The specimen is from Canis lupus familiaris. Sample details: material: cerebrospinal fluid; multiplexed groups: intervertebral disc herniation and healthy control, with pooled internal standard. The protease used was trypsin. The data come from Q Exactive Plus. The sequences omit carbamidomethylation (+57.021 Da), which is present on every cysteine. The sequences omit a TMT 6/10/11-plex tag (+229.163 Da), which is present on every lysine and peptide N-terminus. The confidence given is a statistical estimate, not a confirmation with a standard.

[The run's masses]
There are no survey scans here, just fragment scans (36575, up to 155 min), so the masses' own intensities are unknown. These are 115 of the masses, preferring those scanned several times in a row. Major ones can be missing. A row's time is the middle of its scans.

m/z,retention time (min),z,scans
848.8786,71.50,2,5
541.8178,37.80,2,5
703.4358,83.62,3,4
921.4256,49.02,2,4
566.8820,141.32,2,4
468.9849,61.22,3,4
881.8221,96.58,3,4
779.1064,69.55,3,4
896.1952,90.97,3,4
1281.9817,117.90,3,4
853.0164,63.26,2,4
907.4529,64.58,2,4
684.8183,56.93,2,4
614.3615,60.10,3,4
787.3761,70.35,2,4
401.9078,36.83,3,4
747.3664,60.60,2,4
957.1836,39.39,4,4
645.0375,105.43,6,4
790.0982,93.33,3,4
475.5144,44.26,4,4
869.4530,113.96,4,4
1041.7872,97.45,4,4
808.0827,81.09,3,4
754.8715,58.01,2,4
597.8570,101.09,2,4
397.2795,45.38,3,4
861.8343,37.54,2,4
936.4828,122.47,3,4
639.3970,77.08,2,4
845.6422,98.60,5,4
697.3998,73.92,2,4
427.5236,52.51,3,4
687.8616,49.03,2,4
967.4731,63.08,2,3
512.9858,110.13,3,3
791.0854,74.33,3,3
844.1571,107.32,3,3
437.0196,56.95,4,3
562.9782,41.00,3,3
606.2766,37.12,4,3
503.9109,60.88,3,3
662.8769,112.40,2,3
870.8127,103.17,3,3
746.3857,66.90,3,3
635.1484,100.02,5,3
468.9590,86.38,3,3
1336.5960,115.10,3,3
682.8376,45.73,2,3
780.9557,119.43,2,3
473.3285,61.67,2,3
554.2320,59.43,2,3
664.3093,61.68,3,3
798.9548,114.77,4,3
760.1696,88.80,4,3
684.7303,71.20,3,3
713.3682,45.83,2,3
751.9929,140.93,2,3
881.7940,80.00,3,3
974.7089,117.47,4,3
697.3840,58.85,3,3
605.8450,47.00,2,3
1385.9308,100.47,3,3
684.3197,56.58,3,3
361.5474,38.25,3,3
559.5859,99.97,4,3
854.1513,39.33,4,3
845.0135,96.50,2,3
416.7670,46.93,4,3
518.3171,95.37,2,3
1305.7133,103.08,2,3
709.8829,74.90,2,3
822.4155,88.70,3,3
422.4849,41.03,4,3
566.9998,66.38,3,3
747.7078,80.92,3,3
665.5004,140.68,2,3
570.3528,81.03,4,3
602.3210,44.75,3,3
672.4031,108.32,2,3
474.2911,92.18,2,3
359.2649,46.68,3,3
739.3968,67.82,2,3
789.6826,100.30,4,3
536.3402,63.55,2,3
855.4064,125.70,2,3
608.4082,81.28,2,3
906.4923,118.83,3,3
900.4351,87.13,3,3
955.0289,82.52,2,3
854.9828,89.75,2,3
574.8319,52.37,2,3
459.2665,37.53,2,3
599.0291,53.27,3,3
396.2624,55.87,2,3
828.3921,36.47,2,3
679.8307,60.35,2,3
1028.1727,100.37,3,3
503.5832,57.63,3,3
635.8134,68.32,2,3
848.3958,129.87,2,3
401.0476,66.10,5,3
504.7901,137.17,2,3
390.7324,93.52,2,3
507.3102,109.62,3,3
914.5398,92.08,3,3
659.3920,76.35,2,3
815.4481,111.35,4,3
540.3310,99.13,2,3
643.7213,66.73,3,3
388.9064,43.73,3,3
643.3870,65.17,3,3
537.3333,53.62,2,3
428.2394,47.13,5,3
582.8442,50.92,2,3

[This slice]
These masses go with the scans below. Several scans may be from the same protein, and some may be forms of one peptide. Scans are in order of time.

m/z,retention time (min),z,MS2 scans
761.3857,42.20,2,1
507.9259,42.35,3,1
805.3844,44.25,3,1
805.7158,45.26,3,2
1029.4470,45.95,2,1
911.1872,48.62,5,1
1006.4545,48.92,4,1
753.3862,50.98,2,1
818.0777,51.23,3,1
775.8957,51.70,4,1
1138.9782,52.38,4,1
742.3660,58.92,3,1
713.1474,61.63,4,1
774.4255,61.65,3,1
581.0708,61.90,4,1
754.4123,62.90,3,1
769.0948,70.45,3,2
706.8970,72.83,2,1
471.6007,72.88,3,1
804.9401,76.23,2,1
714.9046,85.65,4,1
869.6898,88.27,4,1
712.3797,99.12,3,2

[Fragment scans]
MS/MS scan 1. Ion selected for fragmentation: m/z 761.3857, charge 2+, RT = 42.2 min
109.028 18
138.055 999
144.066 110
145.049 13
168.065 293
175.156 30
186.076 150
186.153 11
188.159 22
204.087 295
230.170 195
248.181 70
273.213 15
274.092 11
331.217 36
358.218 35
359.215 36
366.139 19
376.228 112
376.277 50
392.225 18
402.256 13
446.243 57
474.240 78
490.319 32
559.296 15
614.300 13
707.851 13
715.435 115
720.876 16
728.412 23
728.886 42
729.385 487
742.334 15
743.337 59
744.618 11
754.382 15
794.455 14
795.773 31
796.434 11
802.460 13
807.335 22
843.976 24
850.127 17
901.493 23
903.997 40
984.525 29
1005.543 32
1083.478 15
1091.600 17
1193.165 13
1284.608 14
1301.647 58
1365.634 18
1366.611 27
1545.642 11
Candidate: EDM(ox)GEPQNK (prob. 0.90)
Source protein: SPARC (SPARCL1, A0A8P0PH25)
Assigned peaks:
376.28	y(1)
490.32	y(2)
715.44	y(4)
358.22	y(4)++
901.49	y(6)
359.22	b(1)
474.24	b(2)
807.34	b(5)
984.53	y(7)-CH4SO
614.30	b(4)-CH4SO
743.34	b(5)-CH4SO
331.22	a(1)
446.24	a(2)
729.39	precursor-CH4SO++
230.17	tag ion

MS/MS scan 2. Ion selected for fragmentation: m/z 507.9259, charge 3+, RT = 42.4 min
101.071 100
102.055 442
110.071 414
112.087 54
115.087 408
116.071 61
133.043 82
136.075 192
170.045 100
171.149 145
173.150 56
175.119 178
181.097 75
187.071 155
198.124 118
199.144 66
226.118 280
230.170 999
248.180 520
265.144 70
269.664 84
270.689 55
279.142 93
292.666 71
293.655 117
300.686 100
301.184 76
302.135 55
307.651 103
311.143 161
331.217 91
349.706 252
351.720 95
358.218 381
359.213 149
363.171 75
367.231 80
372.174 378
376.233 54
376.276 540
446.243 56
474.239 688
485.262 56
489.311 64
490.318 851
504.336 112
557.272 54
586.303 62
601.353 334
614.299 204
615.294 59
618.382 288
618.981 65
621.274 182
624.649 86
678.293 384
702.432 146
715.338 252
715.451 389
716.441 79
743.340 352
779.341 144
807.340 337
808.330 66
Same neutral mass as scan 1, at another charge and at about the same time. Recurring here: that scan's b(1), b(2), b(5), y(1), y(2) and y(4)++.
Candidate: EDM(ox)GEPQNK (prob. 0.99)
Source protein: SPARC (SPARCL1, A0A8P0PH25)
Assigned peaks:
376.28	y(1)
490.32	y(2)
618.38	y(3)
358.22	y(4)++
359.21	b(1)
474.24	b(2)
621.27	b(3)
678.29	b(4)
807.34	b(5)
601.35	y(3)-NH3
349.71	y(4)-NH3++
557.27	b(3)-CH4SO
614.30	b(4)-CH4SO
743.34	b(5)-CH4SO
331.22	a(1)
446.24	a(2)
779.34	a(5)
101.07	imm Q
102.06	imm E
230.17	tag ion

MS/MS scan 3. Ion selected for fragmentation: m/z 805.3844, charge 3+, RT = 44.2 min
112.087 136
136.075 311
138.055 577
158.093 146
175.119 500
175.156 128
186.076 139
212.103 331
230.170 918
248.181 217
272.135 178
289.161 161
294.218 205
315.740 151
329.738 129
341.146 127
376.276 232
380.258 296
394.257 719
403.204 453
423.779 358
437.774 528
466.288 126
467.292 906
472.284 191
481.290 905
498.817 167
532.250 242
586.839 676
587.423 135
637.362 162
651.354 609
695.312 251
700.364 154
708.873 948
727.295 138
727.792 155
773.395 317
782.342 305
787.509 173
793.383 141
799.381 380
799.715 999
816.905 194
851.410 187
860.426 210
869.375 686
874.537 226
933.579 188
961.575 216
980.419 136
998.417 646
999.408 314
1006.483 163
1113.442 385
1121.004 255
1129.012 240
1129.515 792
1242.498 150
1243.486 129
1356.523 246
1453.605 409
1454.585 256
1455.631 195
Candidate: KAESSPNEDESSYENNR (prob. 0.99)
Source protein: SPARC (SPARCL1, A0A8P0PH25)
Assigned peaks:
175.12	y(1)
289.16	y(2)
403.20	y(3)
532.25	y(4)
695.31	y(5)
782.34	y(6)
869.38	y(7)
998.42	y(8)
1113.44	y(9)
1242.50	y(10)
1356.52	y(11)
727.30	y(12)++
587.42	b(1)
294.22	b(1)++
329.74	b(2)++
787.51	b(3)
394.26	b(3)++
874.54	b(4)
437.77	b(4)++
961.58	b(5)
481.29	b(5)++
586.84	b(7)++
651.35	b(8)++
708.87	b(9)++
773.40	b(10)++
816.91	b(11)++
860.43	b(12)++
1006.48	b(14)++
158.09	y(1)-NH3
272.14	y(2)-NH3
980.42	y(8)-H2O
472.28	b(5)-H2O++
700.36	b(9)-NH3++
851.41	b(12)-H2O++
933.58	a(5)
799.38	precursor-H2O+++
799.72	precursor-NH3+++
212.10	int(PN)
341.15	int(PNE)
112.09	imm R-NH3
136.08	imm Y
230.17	tag ion
727.79	y(12)++ 13C

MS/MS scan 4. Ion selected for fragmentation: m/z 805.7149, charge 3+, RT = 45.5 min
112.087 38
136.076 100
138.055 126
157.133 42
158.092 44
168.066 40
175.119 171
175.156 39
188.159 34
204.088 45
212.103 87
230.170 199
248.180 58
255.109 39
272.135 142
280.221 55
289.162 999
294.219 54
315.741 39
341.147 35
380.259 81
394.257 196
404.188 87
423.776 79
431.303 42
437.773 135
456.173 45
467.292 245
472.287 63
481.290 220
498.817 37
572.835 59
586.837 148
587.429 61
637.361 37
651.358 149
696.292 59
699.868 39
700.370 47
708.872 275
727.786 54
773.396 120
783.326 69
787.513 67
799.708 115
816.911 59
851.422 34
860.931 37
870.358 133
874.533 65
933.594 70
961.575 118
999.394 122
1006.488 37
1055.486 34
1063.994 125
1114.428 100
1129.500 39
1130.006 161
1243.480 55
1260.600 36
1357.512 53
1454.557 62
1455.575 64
Against scan 3, the neutral mass is about 0.99 Da heavier. Recurring here: scan 3's b(7)++, b(8)++, b(9)++, b(10)++, b(11)++, b(14)++, y(1) and y(2). Shifted by that mass: that scan's y(3) to 404.19, y(5) to 696.29, y(6) to 783.33, y(7) to 870.36, y(8) to 999.39.
Candidate: KAESSPNEDESSYEN(deam)NR (prob. 0.99)
Source protein: SPARC (SPARCL1, A0A8P0PH25)
Assigned peaks:
175.12	y(1)
289.16	y(2)
404.19	y(3)
696.29	y(5)
783.33	y(6)
870.36	y(7)
999.39	y(8)
1114.43	y(9)
1243.48	y(10)
1357.51	y(11)
1454.56	y(12)
727.79	y(12)++
587.43	b(1)
294.22	b(1)++
787.51	b(3)
394.26	b(3)++
874.53	b(4)
437.77	b(4)++
961.58	b(5)
481.29	b(5)++
586.84	b(7)++
651.36	b(8)++
708.87	b(9)++
773.40	b(10)++
816.91	b(11)++
1006.49	b(14)++
1063.99	b(15)++
158.09	y(1)-NH3
272.14	y(2)-NH3
472.29	b(5)-H2O++
699.87	b(9)-H2O++
851.42	b(12)-H2O++
1055.49	b(15)-NH3++
799.71	precursor-H2O+++
212.10	int(PN)
341.15	int(PNE)
456.17	int(PNED)
112.09	imm R-NH3
136.08	imm Y
230.17	tag ion
700.37	b(9)-H2O++ 13C

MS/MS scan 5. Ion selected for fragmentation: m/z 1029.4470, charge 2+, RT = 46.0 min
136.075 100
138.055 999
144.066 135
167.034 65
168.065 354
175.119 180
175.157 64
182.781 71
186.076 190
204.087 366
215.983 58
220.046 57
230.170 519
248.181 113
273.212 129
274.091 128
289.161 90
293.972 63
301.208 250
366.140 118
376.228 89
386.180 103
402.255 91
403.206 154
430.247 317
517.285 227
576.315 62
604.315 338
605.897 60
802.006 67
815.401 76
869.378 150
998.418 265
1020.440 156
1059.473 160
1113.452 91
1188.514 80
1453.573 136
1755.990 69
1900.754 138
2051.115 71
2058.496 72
Candidate: AESSPNEDESSYENNR at M+1 (prob. 0.99)
Source protein: SPARC (SPARCL1, A0A8P0PH25)
Assigned peaks:
175.12	y(1)
289.16	y(2)
403.21	y(3)
869.38	y(7)
998.42	y(8)
1113.45	y(9)
1453.57	y(12)
301.21	b(1)
430.25	b(2)
517.29	b(3)
604.32	b(4)
815.40	b(6)
1059.47	b(8)
1188.51	b(9)
386.18	y(3)-NH3
273.21	a(1)
402.26	a(2)
576.32	a(4)
1020.44	precursor-NH3++
136.08	imm Y
230.17	tag ion

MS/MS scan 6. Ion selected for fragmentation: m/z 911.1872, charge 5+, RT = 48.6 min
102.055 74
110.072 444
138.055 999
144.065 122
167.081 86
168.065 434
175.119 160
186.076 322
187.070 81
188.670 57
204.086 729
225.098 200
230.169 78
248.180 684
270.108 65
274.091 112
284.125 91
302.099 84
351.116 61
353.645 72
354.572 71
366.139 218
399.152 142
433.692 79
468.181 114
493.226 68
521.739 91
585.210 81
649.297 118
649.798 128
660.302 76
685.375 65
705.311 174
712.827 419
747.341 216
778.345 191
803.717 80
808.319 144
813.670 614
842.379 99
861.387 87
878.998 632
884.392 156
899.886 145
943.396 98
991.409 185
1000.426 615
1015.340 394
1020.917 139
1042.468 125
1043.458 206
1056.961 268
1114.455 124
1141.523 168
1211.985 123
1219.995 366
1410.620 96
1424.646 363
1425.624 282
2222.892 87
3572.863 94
Candidate: HSQDVSDQGNEEQDSNIPN(deam)GEGEGEEDPGEVGTHSNNQER at M+1 (prob. 0.90)
Source protein: SPARC (SPARCL1, A0A8P0PH25)
Assigned peaks:
175.12	y(1)
660.30	y(5)
747.34	y(6)
884.39	y(7)
493.23	y(8)++
1042.47	y(9)
521.74	y(9)++
1141.52	y(10)
1424.65	y(13)
712.83	y(13)++
1020.92	y(19)++
1220.00	y(23)++
813.67	y(23)+++
649.30	b(10)++
778.35	b(12)++
842.38	b(13)++
899.89	b(14)++
943.40	b(15)++
1000.43	b(16)++
1056.96	b(17)++
433.69	y(7)-H2O++
705.31	b(11)-NH3++
991.41	b(16)-H2O++
187.07	int(GE)
225.10	int(HS)
270.11	int(PN(deam)G)
284.13	int(PGE)
302.10	int(N(deam)GE)
399.15	int(PN(deam)GE)
585.21	int(PN(deam)GEGE)
102.06	imm E
110.07	imm H
230.17	tag ion
649.80	b(10)++ 13C

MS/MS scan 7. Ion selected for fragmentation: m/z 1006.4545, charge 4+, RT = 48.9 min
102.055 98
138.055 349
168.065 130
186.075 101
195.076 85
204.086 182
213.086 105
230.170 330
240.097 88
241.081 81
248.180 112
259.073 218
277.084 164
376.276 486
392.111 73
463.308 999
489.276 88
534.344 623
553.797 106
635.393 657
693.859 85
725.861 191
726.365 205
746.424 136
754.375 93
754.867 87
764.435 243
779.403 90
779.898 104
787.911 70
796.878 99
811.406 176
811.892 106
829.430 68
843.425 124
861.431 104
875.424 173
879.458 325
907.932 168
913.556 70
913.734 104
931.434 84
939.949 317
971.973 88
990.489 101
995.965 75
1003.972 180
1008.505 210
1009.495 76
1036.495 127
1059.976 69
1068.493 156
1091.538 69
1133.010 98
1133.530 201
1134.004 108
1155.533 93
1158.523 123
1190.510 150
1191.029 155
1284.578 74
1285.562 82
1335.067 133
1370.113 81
Candidate: M(ox)QKDESEQGNQEQEEDSSNAEM(ox)EDETASK (prob. 0.99)
Source protein: SPARC (SPARCL1, A0A8P0PH25)
Assigned peaks:
376.28	y(1)
463.31	y(2)
534.34	y(3)
635.39	y(4)
764.44	y(5)
879.46	y(6)
1008.51	y(7)
1155.53	y(8)
1284.58	y(9)
489.28	b(4)++
553.80	b(5)++
725.86	b(8)++
754.38	b(9)++
811.41	b(10)++
875.42	b(11)++
939.95	b(12)++
1003.97	b(13)++
1068.49	b(14)++
1133.01	b(15)++
1190.51	b(16)++
1370.11	b(20)++
746.42	y(5)-H2O
990.49	y(7)-H2O
1091.54	y(8)-CH4SO
931.43	b(12)-NH3++
1059.98	b(14)-NH3++
259.07	int(EM(ox)-H2O)
277.08	int(EM(ox))
392.11	int(M(ox)ED)
102.06	imm E
230.17	tag ion
726.37	b(8)++ 13C

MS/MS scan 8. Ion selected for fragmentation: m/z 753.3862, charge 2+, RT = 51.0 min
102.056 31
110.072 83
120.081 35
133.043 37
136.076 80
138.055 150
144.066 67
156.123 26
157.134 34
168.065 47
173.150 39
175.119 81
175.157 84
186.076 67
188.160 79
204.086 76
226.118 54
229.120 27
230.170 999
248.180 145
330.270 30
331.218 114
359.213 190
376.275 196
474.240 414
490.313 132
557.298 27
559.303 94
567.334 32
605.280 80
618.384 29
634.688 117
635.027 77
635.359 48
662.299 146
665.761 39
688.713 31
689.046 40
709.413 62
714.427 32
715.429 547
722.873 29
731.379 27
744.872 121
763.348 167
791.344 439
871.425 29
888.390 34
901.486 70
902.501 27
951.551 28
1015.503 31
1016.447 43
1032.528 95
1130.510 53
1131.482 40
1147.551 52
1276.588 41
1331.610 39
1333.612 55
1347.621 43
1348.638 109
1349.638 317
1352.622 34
Relative to scan 2, the neutral mass is about 16.00 Da lighter. The peaks in common include that scan's b(1), b(2), y(1), y(2) and y(3). Moved by the same mass: that scan's b(3) to 605.28, b(4) to 662.30, b(5) to 791.34.
Candidate: EDMGEPQNK (prob. 0.99)
Source protein: SPARC (SPARCL1, A0A8P0PH25)
Assigned peaks:
376.28	y(1)
490.31	y(2)
618.38	y(3)
715.43	y(4)
901.49	y(6)
1032.53	y(7)
1147.55	y(8)
359.21	b(1)
474.24	b(2)
605.28	b(3)
662.30	b(4)
791.34	b(5)
888.39	b(6)
1016.45	b(7)
1130.51	b(8)
1015.50	y(7)-NH3
331.22	a(1)
763.35	a(5)
744.87	precursor-NH3++
226.12	int(PQ)
102.06	imm E
230.17	tag ion

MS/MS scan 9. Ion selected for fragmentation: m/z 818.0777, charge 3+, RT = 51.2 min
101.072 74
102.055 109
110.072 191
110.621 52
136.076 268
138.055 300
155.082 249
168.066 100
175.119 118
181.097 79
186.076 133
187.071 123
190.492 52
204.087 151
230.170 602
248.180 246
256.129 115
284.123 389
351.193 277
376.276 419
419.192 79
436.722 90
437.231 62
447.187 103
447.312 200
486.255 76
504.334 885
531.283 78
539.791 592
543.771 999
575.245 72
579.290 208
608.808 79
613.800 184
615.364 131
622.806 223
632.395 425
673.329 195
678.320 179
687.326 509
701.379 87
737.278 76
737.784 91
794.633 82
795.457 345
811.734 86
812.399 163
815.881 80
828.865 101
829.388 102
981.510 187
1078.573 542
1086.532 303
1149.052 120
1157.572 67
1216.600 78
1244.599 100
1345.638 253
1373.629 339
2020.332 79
Candidate: AREN(deam)GNVDASEPGEYQGAK at M+1 (prob. 0.90)
Source protein: SPARC (SPARCL1, A0A8P0PH25)
Assigned peaks:
376.28	y(1)
447.31	y(2)
504.33	y(3)
632.40	y(4)
795.46	y(5)
981.51	y(7)
1078.57	y(8)
539.79	y(8)++
701.38	b(4)
351.19	b(4)++
436.72	b(6)++
486.26	b(7)++
1086.53	b(8)
543.77	b(8)++
1157.57	b(9)
579.29	b(9)++
1244.60	b(10)
622.81	b(10)++
1373.63	b(11)
687.33	b(11)++
615.36	y(4)-NH3
531.28	y(8)-NH3++
613.80	b(10)-H2O++
678.32	b(11)-H2O++
811.73	precursor-H2O+++
155.08	int(PG)
187.07	int(DA)
284.12	int(EPG)
447.19	int(PGEY)
575.25	int(PGEYQ)
101.07	imm Q
102.06	imm E
136.08	imm Y
230.17	tag ion

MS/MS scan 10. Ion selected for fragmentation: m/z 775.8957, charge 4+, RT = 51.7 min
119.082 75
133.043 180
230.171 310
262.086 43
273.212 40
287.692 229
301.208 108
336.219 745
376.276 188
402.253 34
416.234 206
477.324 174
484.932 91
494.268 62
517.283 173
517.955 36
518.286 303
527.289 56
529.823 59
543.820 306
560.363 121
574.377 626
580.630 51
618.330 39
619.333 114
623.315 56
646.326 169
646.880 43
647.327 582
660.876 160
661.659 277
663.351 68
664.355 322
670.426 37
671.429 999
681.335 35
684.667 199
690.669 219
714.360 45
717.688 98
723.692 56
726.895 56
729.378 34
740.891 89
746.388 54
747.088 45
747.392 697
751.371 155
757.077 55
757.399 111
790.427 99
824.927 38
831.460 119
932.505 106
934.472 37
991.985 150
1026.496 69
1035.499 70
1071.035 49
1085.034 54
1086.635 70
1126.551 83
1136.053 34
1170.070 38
Candidate: ADQQGKPHCVCQDSVTCPPTK (prob. 0.99)
Source protein: SPARC (SPARCL1, A0A8P0PH25)
Assigned peaks:
376.28	y(1)
477.32	y(2)
574.38	y(3)
287.69	y(3)++
671.43	y(4)
336.22	y(4)++
831.46	y(5)
932.51	y(6)
301.21	b(1)
416.23	b(2)
729.38	b(5)
1086.64	b(6)
543.82	b(6)++
660.88	b(8)++
740.89	b(9)++
494.27	b(9)+++
790.43	b(10)++
527.29	b(10)+++
580.63	b(11)+++
934.47	b(12)++
623.32	b(12)+++
991.99	b(13)++
661.66	b(13)+++
1035.50	b(14)++
690.67	b(14)+++
1085.03	b(15)++
723.69	b(15)+++
1026.50	b(14)-H2O++
1126.55	b(16)-H2O++
273.21	a(1)
262.09	int(TC)
133.04	imm C(cam)
230.17	tag ion

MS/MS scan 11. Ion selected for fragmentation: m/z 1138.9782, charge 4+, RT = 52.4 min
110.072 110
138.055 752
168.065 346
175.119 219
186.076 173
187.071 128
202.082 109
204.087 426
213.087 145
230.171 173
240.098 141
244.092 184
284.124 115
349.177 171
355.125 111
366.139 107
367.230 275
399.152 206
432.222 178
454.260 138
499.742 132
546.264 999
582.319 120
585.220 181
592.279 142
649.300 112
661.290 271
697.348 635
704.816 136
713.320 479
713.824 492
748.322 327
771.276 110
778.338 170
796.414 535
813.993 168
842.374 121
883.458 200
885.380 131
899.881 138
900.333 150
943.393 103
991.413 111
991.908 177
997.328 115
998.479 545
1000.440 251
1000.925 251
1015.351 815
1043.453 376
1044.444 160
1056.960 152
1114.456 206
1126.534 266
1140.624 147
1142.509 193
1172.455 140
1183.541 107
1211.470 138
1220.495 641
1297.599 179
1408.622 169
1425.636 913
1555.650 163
Candidate: HSQDVSDQGNEEQDSNIPNGEGEGEEDPGEVGTHSN(deam)NQER at M+2 (prob. 0.80) / HSQDVSDQGNEEQDSNIPNGEGEGEEDPGEVGTHSNN(deam)QER at M+2 (prob. 0.05)
Source protein: SPARC (SPARCL1, A0A8P0PH25)
Assigned peaks (top candidate):
175.12	y(1)
432.22	y(3)
546.26	y(4)
661.29	y(5)
748.32	y(6)
885.38	y(7)
1043.45	y(9)
1142.51	y(10)
1425.64	y(13)
713.32	y(13)++
1114.46	y(21)++
367.23	b(1)
454.26	b(2)
582.32	b(3)
697.35	b(4)
349.18	b(4)++
796.41	b(5)
883.46	b(6)
998.48	b(7)
499.74	b(7)++
1126.53	b(8)
1183.54	b(9)
592.28	b(9)++
1297.60	b(10)
649.30	b(10)++
713.82	b(11)++
778.34	b(12)++
842.37	b(13)++
899.88	b(14)++
943.39	b(15)++
1000.44	b(16)++
1056.96	b(17)++
1211.47	y(23)-NH3++
1408.62	b(11)-H2O
704.82	b(11)-H2O++
991.41	b(16)-H2O++
991.91	b(16)-NH3++
187.07	int(GE)
202.08	int(SN)
213.09	int(DP)
244.09	int(QD)
284.12	int(PGE)
399.15	int(EDPG)
110.07	imm H
230.17	tag ion

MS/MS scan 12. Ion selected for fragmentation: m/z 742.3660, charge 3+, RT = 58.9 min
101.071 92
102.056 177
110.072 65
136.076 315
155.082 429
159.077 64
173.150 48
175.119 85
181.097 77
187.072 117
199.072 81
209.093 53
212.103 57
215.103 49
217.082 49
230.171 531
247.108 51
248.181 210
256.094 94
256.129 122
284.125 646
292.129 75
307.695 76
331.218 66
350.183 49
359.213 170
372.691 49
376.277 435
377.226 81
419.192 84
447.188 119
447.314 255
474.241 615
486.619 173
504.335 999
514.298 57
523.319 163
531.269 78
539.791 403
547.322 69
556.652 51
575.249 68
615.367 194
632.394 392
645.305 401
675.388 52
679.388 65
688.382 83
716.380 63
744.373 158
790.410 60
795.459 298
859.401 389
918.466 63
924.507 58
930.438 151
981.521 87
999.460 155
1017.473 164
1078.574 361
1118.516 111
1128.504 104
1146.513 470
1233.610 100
Candidate: EN(deam)GNVDASEPGEYQGAK at M+1 (prob. 0.90)
Source protein: SPARC (SPARCL1, A0A8P0PH25)
Assigned peaks:
376.28	y(1)
447.31	y(2)
504.34	y(3)
632.39	y(4)
795.46	y(5)
924.51	y(6)
981.52	y(7)
1078.57	y(8)
539.79	y(8)++
359.21	b(1)
474.24	b(2)
645.31	b(4)
744.37	b(5)
859.40	b(6)
930.44	b(7)
1017.47	b(8)
1146.51	b(9)
615.37	y(4)-NH3
999.46	b(8)-H2O
1128.50	b(9)-H2O
331.22	a(1)
716.38	a(5)
1118.52	a(9)
155.08	int(PG)
159.08	int(AS)
187.07	int(DA)
199.07	int(SE-H2O)
215.10	int(VD)
217.08	int(SE)
284.13	int(EPG)
292.13	int(YQ)
447.19	int(PGEY)
575.25	int(PGEYQ)
101.07	imm Q
102.06	imm E
136.08	imm Y
230.17	tag ion

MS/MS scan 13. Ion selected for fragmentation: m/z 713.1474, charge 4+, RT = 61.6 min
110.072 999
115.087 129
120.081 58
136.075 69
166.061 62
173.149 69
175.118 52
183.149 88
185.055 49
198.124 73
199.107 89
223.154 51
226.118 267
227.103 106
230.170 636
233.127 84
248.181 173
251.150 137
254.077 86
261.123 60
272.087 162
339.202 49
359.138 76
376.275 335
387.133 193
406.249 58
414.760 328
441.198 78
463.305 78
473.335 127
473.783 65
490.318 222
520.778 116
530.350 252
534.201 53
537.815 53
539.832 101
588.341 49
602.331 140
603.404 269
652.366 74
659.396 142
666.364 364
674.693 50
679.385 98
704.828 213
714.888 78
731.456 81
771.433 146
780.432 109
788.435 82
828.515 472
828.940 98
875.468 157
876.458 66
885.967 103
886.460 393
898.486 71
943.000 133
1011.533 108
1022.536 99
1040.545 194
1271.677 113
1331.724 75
Candidate: TEKEQEQPIN(deam)DLHPQLNK (prob. 0.95)
Source protein: SPARC (SPARCL1, A0A8P0PH25)
Assigned peaks:
376.28	y(1)
490.32	y(2)
603.40	y(3)
731.46	y(4)
828.52	y(5)
414.76	y(5)++
539.83	y(7)++
473.78	b(4)++
537.82	b(5)++
602.33	b(6)++
1331.72	b(7)
666.36	b(7)++
714.89	b(8)++
771.43	b(9)++
828.94	b(10)++
886.46	b(11)++
943.00	b(12)++
1011.53	b(13)++
674.69	b(13)+++
406.25	y(5)-NH3++
588.34	y(8)-H2O++
198.12	int(QP-CO)
223.15	int(LH-CO)
226.12	int(QP)
251.15	int(LH)
339.20	int(QPI)
441.20	int(PIN(deam)D)
110.07	imm H
230.17	tag ion

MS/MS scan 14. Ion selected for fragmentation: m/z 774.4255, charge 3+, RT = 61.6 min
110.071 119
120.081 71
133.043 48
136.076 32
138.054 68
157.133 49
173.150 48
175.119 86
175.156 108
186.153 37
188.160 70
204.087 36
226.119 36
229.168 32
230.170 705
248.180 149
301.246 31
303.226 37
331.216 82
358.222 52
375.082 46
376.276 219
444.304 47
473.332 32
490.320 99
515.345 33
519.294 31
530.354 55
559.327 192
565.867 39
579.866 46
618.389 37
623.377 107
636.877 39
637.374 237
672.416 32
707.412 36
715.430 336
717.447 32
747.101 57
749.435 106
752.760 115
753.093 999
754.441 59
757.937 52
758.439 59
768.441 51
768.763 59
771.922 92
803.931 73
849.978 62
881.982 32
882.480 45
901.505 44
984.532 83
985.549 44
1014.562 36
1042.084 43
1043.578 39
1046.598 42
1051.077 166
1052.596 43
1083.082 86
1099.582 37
Relative to scan 1, the neutral mass is about 799.50 Da heavier. The peaks in common include scan 1's y(1), y(2), y(4), y(4)++ and y(6).
Candidate: TLDLKEDM(ox)GEPQNK (prob. 0.99)
Source protein: SPARC (SPARCL1, A0A8P0PH25)
Assigned peaks:
376.28	y(1)
490.32	y(2)
618.39	y(3)
715.43	y(4)
358.22	y(4)++
901.51	y(6)
881.98	y(11)++
331.22	b(1)
444.30	b(2)
559.33	b(3)
672.42	b(4)
515.35	b(5)++
579.87	b(6)++
637.37	b(7)++
803.93	b(10)++
984.53	y(7)-CH4SO
849.98	y(11)-CH4SO++
303.23	a(1)
753.09	precursor-CH4SO+++
768.76	precursor-NH3+++
230.17	tag ion
882.48	y(11)++ 13C

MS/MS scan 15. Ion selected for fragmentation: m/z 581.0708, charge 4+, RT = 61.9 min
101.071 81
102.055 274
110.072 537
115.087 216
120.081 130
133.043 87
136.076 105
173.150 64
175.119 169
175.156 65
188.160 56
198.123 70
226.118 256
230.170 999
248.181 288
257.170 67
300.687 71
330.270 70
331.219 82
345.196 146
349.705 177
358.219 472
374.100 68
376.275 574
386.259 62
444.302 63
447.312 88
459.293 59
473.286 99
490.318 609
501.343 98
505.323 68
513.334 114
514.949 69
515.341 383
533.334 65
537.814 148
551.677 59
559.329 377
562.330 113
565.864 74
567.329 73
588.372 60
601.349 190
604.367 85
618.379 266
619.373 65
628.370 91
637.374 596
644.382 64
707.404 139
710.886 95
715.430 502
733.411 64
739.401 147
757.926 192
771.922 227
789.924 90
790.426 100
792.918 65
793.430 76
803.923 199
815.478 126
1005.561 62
The same neutral mass as scan 14, at another charge and at about the same time. The peaks in common include that scan's b(5)++, b(7)++, b(10)++, y(1), y(2), y(3), y(4) and y(4)++.
Candidate: TLDLKEDM(ox)GEPQNK (prob. 0.99)
Source protein: SPARC (SPARCL1, A0A8P0PH25)
Assigned peaks:
376.28	y(1)
490.32	y(2)
618.38	y(3)
715.43	y(4)
358.22	y(4)++
331.22	b(1)
444.30	b(2)
559.33	b(3)
515.34	b(5)++
637.37	b(7)++
710.89	b(8)++
739.40	b(9)++
803.92	b(10)++
601.35	y(3)-NH3
349.71	y(4)-NH3++
628.37	b(7)-H2O++
198.12	int(PQ-CO)
226.12	int(PQ)
101.07	imm Q
102.06	imm E
230.17	tag ion

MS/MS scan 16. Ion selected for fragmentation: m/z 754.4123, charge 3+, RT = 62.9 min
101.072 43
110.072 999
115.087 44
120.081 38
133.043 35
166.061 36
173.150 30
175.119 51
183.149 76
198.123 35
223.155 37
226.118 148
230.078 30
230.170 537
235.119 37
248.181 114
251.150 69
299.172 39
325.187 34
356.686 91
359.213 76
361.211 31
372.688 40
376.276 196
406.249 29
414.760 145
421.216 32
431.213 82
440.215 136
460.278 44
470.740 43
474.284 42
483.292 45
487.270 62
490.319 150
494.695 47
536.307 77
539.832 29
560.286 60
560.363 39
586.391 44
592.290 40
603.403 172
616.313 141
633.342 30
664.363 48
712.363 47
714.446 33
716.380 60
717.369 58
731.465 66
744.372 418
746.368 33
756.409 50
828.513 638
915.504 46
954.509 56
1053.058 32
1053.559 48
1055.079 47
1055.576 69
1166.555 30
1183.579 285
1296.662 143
Relative to scan 13, this peptide measures about 588.35 Da lighter. Shared peaks include scan 13's y(1), y(2), y(3), y(4), y(5), y(5)++ and y(7)++. Shifted by that mass, divided by the ion's charge: scan 13's b(13)++ to 717.37 (b(10)++ here).
Candidate: EQEQPINDLHPQLNK (prob. 0.99)
Source protein: SPARC (SPARCL1, A0A8P0PH25)
Assigned peaks:
376.28	y(1)
490.32	y(2)
603.40	y(3)
731.47	y(4)
828.51	y(5)
414.76	y(5)++
483.29	y(6)++
539.83	y(7)++
359.21	b(1)
487.27	b(2)
616.31	b(3)
744.37	b(4)
954.51	b(6)
1183.58	b(8)
1296.66	b(9)
717.37	b(10)++
406.25	y(5)-NH3++
1166.56	b(8)-NH3
716.38	a(4)
198.12	int(QP-CO)
223.16	int(LH-CO)
226.12	int(QP)
230.08	int(ND)
235.12	int(HP)
251.15	int(LH)
325.19	int(PIN)
440.22	int(PIND)
101.07	imm Q
110.07	imm H
230.17	tag ion

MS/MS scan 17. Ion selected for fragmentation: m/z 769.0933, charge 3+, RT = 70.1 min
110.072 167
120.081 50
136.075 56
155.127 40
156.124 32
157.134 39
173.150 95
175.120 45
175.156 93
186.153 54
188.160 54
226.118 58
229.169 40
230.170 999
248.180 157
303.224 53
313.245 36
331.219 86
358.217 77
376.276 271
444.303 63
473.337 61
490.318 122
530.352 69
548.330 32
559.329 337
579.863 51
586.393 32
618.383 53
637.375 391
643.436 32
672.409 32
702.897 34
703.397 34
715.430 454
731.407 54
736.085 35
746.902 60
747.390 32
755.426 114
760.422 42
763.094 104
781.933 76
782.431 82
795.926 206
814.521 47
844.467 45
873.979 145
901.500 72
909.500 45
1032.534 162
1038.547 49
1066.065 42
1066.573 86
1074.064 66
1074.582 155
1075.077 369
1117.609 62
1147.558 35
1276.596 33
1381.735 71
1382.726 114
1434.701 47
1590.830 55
Compared with scan 15, this peptide measures about 16.00 Da lighter. Shared peaks include that scan's b(2), b(3), b(7)++, y(1), y(2), y(3), y(4) and y(4)++. Shifted by that mass, divided by the ion's charge: scan 15's b(8)++ to 702.90, b(9)++ to 731.41, b(10)++ to 795.93.
Candidate: TLDLKEDMGEPQNK (prob. 0.99)
Source protein: SPARC (SPARCL1, A0A8P0PH25)
Assigned peaks:
376.28	y(1)
490.32	y(2)
618.38	y(3)
715.43	y(4)
358.22	y(4)++
844.47	y(5)
901.50	y(6)
1032.53	y(7)
1147.56	y(8)
1276.60	y(9)
873.98	y(11)++
331.22	b(1)
444.30	b(2)
559.33	b(3)
672.41	b(4)
579.86	b(6)++
637.38	b(7)++
702.90	b(8)++
731.41	b(9)++
1590.83	b(10)
795.93	b(10)++
303.22	a(1)
763.09	precursor-H2O+++
226.12	int(PQ)
230.17	tag ion
703.40	b(8)++ 13C

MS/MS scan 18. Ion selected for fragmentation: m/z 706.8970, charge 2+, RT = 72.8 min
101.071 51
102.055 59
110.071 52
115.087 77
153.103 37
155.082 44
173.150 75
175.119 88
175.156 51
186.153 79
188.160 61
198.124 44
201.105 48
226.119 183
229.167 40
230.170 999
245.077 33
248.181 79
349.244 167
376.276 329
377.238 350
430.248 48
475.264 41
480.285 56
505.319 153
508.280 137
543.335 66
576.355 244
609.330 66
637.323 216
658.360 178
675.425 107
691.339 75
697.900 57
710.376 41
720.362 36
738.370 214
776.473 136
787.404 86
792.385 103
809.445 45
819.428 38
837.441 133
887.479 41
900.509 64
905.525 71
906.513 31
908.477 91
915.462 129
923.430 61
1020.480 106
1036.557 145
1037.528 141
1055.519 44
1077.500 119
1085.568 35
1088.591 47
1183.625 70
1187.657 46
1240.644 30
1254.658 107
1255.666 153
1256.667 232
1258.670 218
Candidate: FMETVAEK (prob. 0.99)
Source protein: Clusterin (CLU, P25473)
Assigned peaks:
376.28	y(1)
505.32	y(2)
576.36	y(3)
675.43	y(4)
776.47	y(5)
1036.56	y(7)
377.24	b(1)
508.28	b(2)
637.32	b(3)
738.37	b(4)
837.44	b(5)
908.48	b(6)
1037.53	b(7)
720.36	b(4)-H2O
819.43	b(5)-H2O
349.24	a(1)
480.29	a(2)
609.33	a(3)
710.38	a(4)
809.45	a(5)
102.06	imm E
230.17	tag ion

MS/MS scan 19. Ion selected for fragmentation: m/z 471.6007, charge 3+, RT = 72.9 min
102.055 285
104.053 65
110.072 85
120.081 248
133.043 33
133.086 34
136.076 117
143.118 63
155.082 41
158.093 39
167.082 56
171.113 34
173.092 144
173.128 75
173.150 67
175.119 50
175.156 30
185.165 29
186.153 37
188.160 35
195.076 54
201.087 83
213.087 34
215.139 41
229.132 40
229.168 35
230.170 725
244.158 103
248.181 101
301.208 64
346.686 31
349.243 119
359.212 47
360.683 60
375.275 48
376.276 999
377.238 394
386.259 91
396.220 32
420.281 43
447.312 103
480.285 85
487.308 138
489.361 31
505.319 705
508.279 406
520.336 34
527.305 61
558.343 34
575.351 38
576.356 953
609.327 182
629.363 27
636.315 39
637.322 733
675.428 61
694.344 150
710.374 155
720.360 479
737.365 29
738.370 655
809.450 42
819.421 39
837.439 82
The same neutral mass as scan 18, in a different charge state and at about the same time. The peaks in common include scan 18's b(2), b(3), b(4), b(5), y(1), y(2), y(3) and y(4).
Candidate: FMETVAEK (prob. 0.99)
Source protein: Clusterin (CLU, P25473)
Assigned peaks:
376.28	y(1)
505.32	y(2)
576.36	y(3)
675.43	y(4)
377.24	b(1)
508.28	b(2)
637.32	b(3)
738.37	b(4)
837.44	b(5)
487.31	y(2)-H2O
244.16	y(2)-H2O++
558.34	y(3)-H2O
720.36	b(4)-H2O
819.42	b(5)-H2O
349.24	a(1)
480.29	a(2)
609.33	a(3)
710.37	a(4)
143.12	int(VA-CO)
171.11	int(VA)
173.09	int(AE-CO)
201.09	int(AE)
102.06	imm E
104.05	imm M
120.08	imm F
230.17	tag ion

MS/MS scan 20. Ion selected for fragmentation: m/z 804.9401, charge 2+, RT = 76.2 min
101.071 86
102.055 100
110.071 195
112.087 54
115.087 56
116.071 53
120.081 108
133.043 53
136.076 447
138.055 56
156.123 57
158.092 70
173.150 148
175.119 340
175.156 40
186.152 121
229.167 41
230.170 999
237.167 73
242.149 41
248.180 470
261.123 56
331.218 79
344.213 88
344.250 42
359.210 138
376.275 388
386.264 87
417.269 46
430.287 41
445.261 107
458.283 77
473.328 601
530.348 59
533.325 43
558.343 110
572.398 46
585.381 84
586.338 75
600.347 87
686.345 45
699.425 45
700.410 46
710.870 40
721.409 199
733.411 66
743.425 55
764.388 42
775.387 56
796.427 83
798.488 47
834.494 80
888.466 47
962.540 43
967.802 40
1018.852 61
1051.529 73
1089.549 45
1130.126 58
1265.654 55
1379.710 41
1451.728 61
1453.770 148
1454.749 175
Candidate: NTLYLQMNNLR (prob. 0.99)
Source protein: Ig-like domain-containing protein (A0A8C0S727)
Assigned peaks:
175.12	y(1)
775.39	y(6)
888.47	y(7)
1051.53	y(8)
1265.65	y(10)
344.21	b(1)
445.26	b(2)
558.34	b(3)
721.41	b(4)
834.49	b(5)
962.54	b(6)
158.09	y(1)-NH3
417.27	a(2)
530.35	a(3)
796.43	precursor-NH3++
101.07	imm Q
112.09	imm R-NH3
136.08	imm Y
230.17	tag ion

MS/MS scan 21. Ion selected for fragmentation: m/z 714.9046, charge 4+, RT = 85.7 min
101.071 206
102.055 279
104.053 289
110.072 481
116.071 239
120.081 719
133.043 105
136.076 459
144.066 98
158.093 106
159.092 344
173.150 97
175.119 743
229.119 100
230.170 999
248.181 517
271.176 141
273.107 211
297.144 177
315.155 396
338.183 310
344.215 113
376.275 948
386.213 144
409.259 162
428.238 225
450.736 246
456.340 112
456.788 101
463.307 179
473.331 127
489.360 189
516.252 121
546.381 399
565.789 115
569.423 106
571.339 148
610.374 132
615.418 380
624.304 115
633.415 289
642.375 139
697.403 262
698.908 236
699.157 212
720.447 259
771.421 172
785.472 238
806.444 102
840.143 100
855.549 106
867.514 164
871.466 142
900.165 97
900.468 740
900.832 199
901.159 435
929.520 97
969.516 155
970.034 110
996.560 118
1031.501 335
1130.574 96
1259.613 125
Candidate: NNPKFMETVAEKALQEYR at M+1 (prob. 0.20) / ILLQGTPVAQM(ox)VEDAIDGDRLK (prob. 0.15)
The evidence is split between these peptides.
Source protein: Clusterin (CLU, P25473), if the peptide is right
Assigned peaks (top candidate):
175.12	y(1)
338.18	y(2)
344.22	b(1)
456.79	b(4)++
840.14	b(16)+++
158.09	y(1)-NH3
101.07	imm Q
102.06	imm E
104.05	imm M
120.08	imm F
136.08	imm Y
230.17	tag ion

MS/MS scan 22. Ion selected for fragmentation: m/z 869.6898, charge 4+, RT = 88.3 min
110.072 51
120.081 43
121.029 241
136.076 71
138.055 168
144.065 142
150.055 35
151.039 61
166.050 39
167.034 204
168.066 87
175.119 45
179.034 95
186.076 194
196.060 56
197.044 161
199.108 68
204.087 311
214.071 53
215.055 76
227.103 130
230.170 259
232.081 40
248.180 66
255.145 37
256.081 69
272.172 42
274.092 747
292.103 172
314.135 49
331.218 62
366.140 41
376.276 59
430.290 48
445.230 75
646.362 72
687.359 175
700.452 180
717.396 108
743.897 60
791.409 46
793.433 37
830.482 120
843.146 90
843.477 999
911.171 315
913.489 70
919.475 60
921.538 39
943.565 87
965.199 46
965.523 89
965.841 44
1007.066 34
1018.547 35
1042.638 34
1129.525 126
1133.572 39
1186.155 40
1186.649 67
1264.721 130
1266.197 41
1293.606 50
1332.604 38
Candidate: TVSEALLVKPTEDGNIMPR + O-linked sugar of composition HexNAc1Hex1NeuAc2 (+947.323 Da) (site open) (prob. 0.90)
Source protein: SPARC (SPARCL1, A0A8P0PH25)
Assigned peaks:
175.12	y(1)
272.17	y(2)
687.36	y(6)
1129.53	y(10)
743.90	y(11)++
793.43	y(12)++
331.22	b(1)
430.29	b(2)
646.36	b(4)
717.40	b(5)
830.48	b(6)
943.57	b(7)
1042.64	b(8)
700.45	b(9)++
921.54	b(13)++
1007.07	b(15)++
255.15	y(2)-NH3
138.06	HexNAc fragment
144.07	HexNAc fragment
168.07	HexNAc-2H2O
186.08	HexNAc-H2O
204.09	HexNAc
274.09	NeuAc-H2O
292.10	NeuAc
366.14	HexHexNAc
843.48	Y0+++
911.17	Y1+++
1264.72	Y0++
199.11	int(PT)
230.17	tag ion

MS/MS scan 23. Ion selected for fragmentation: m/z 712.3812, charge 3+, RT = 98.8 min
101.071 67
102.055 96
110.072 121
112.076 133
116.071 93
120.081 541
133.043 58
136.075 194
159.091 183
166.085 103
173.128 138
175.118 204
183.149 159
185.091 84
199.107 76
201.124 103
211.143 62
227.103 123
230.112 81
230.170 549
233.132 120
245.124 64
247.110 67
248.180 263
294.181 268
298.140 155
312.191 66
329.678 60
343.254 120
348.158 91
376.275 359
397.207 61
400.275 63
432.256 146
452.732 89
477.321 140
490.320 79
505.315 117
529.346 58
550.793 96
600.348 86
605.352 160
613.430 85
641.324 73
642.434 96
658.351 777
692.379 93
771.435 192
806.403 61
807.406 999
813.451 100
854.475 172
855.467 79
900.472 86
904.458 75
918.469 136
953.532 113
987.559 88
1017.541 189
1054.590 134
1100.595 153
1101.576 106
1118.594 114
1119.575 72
Candidate: LFDSDPITVM(ox)IPEAVSR (prob. 0.99)
Source protein: Clusterin (CLU, P25473)
Assigned peaks:
175.12	y(1)
432.26	y(4)
658.35	y(6)
329.68	y(6)++
771.44	y(7)
918.47	y(8)
343.25	b(1)
490.32	b(2)
605.35	b(3)
692.38	b(4)
807.41	b(5)
904.46	b(6)
1017.54	b(7)
1118.59	b(8)
245.12	y(2)-NH3
641.32	y(6)-NH3
854.48	y(8)-CH4SO
1054.59	y(10)-CH4SO
550.79	y(10)-H2O++
173.13	int(TV-CO)
183.15	int(PI-CO)
199.11	int(PE-CO)
201.12	int(TV)
211.14	int(PI)
227.10	int(PE)
247.11	int(VM(ox))
294.18	int(PIT-H2O)
298.14	int(PEA)
312.19	int(PIT)
348.16	int(TVM(ox))
397.21	int(PEAV)
102.06	imm E
120.08	imm F
230.17	tag ion

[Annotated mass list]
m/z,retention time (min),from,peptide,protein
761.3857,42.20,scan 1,EDM(ox)GEPQNK,SPARCL1
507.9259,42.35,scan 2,EDM(ox)GEPQNK,SPARCL1
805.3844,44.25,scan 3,KAESSPNEDESSYENNR,SPARCL1
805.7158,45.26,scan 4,KAESSPNEDESSYEN(deam)NR,SPARCL1
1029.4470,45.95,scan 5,AESSPNEDESSYENNR at M+1,SPARCL1
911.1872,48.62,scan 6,HSQDVSDQGNEEQDSNIPN(deam)GEGEGEEDPGEVGTHSNNQER at M+1,SPARCL1
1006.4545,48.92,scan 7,M(ox)QKDESEQGNQEQEEDSSNAEM(ox)EDETASK,SPARCL1
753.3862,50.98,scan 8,EDMGEPQNK,SPARCL1
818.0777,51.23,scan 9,AREN(deam)GNVDASEPGEYQGAK at M+1,SPARCL1
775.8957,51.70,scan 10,ADQQGKPHCVCQDSVTCPPTK,SPARCL1
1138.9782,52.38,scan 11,HSQDVSDQGNEEQDSNIPNGEGEGEEDPGEVGTHSN(deam)NQER at M+2 (uncertain),SPARCL1
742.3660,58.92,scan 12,EN(deam)GNVDASEPGEYQGAK at M+1,SPARCL1
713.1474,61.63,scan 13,TEKEQEQPIN(deam)DLHPQLNK,SPARCL1
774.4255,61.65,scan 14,TLDLKEDM(ox)GEPQNK,SPARCL1
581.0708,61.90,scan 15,TLDLKEDM(ox)GEPQNK,SPARCL1
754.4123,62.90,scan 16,EQEQPINDLHPQLNK,SPARCL1
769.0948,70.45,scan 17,TLDLKEDMGEPQNK,SPARCL1
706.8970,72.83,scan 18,FMETVAEK,CLU
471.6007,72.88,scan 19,FMETVAEK,CLU
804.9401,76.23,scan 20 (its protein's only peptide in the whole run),NTLYLQMNNLR,Ig-like domain-containing protein (A0A8C0S727) (rests on one peptide)
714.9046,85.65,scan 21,NNPKFMETVAEKALQEYR at M+1 (only a guess),"CLU, if the peptide is right"
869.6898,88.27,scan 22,TVSEALLVKPTEDGNIMPR with O-linked sugar of composition HexNAc1Hex1NeuAc2 (+947.323 Da); the site is not settled,SPARCL1
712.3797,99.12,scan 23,LFDSDPITVM(ox)IPEAVSR,CLU

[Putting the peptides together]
- Scans 1, 2, 3, 4, 5, 6, 7, 8, 9, 10, 11, 12, 13, 14, 15, 16, 17 and 22: 12 peptides of SPARC (SPARCL1, A0A8P0PH25). These scans cover residues 143-156, 184-201, 205-244, 280-308, 338-356, 408-443 and 464-484 of its 682 residues.
- Scans 18, 19 and 23: 2 peptides of Clusterin (CLU, P25473). These scans cover residues 405-421 and 426-433 of its 445 residues. Scan 21 may belong here too.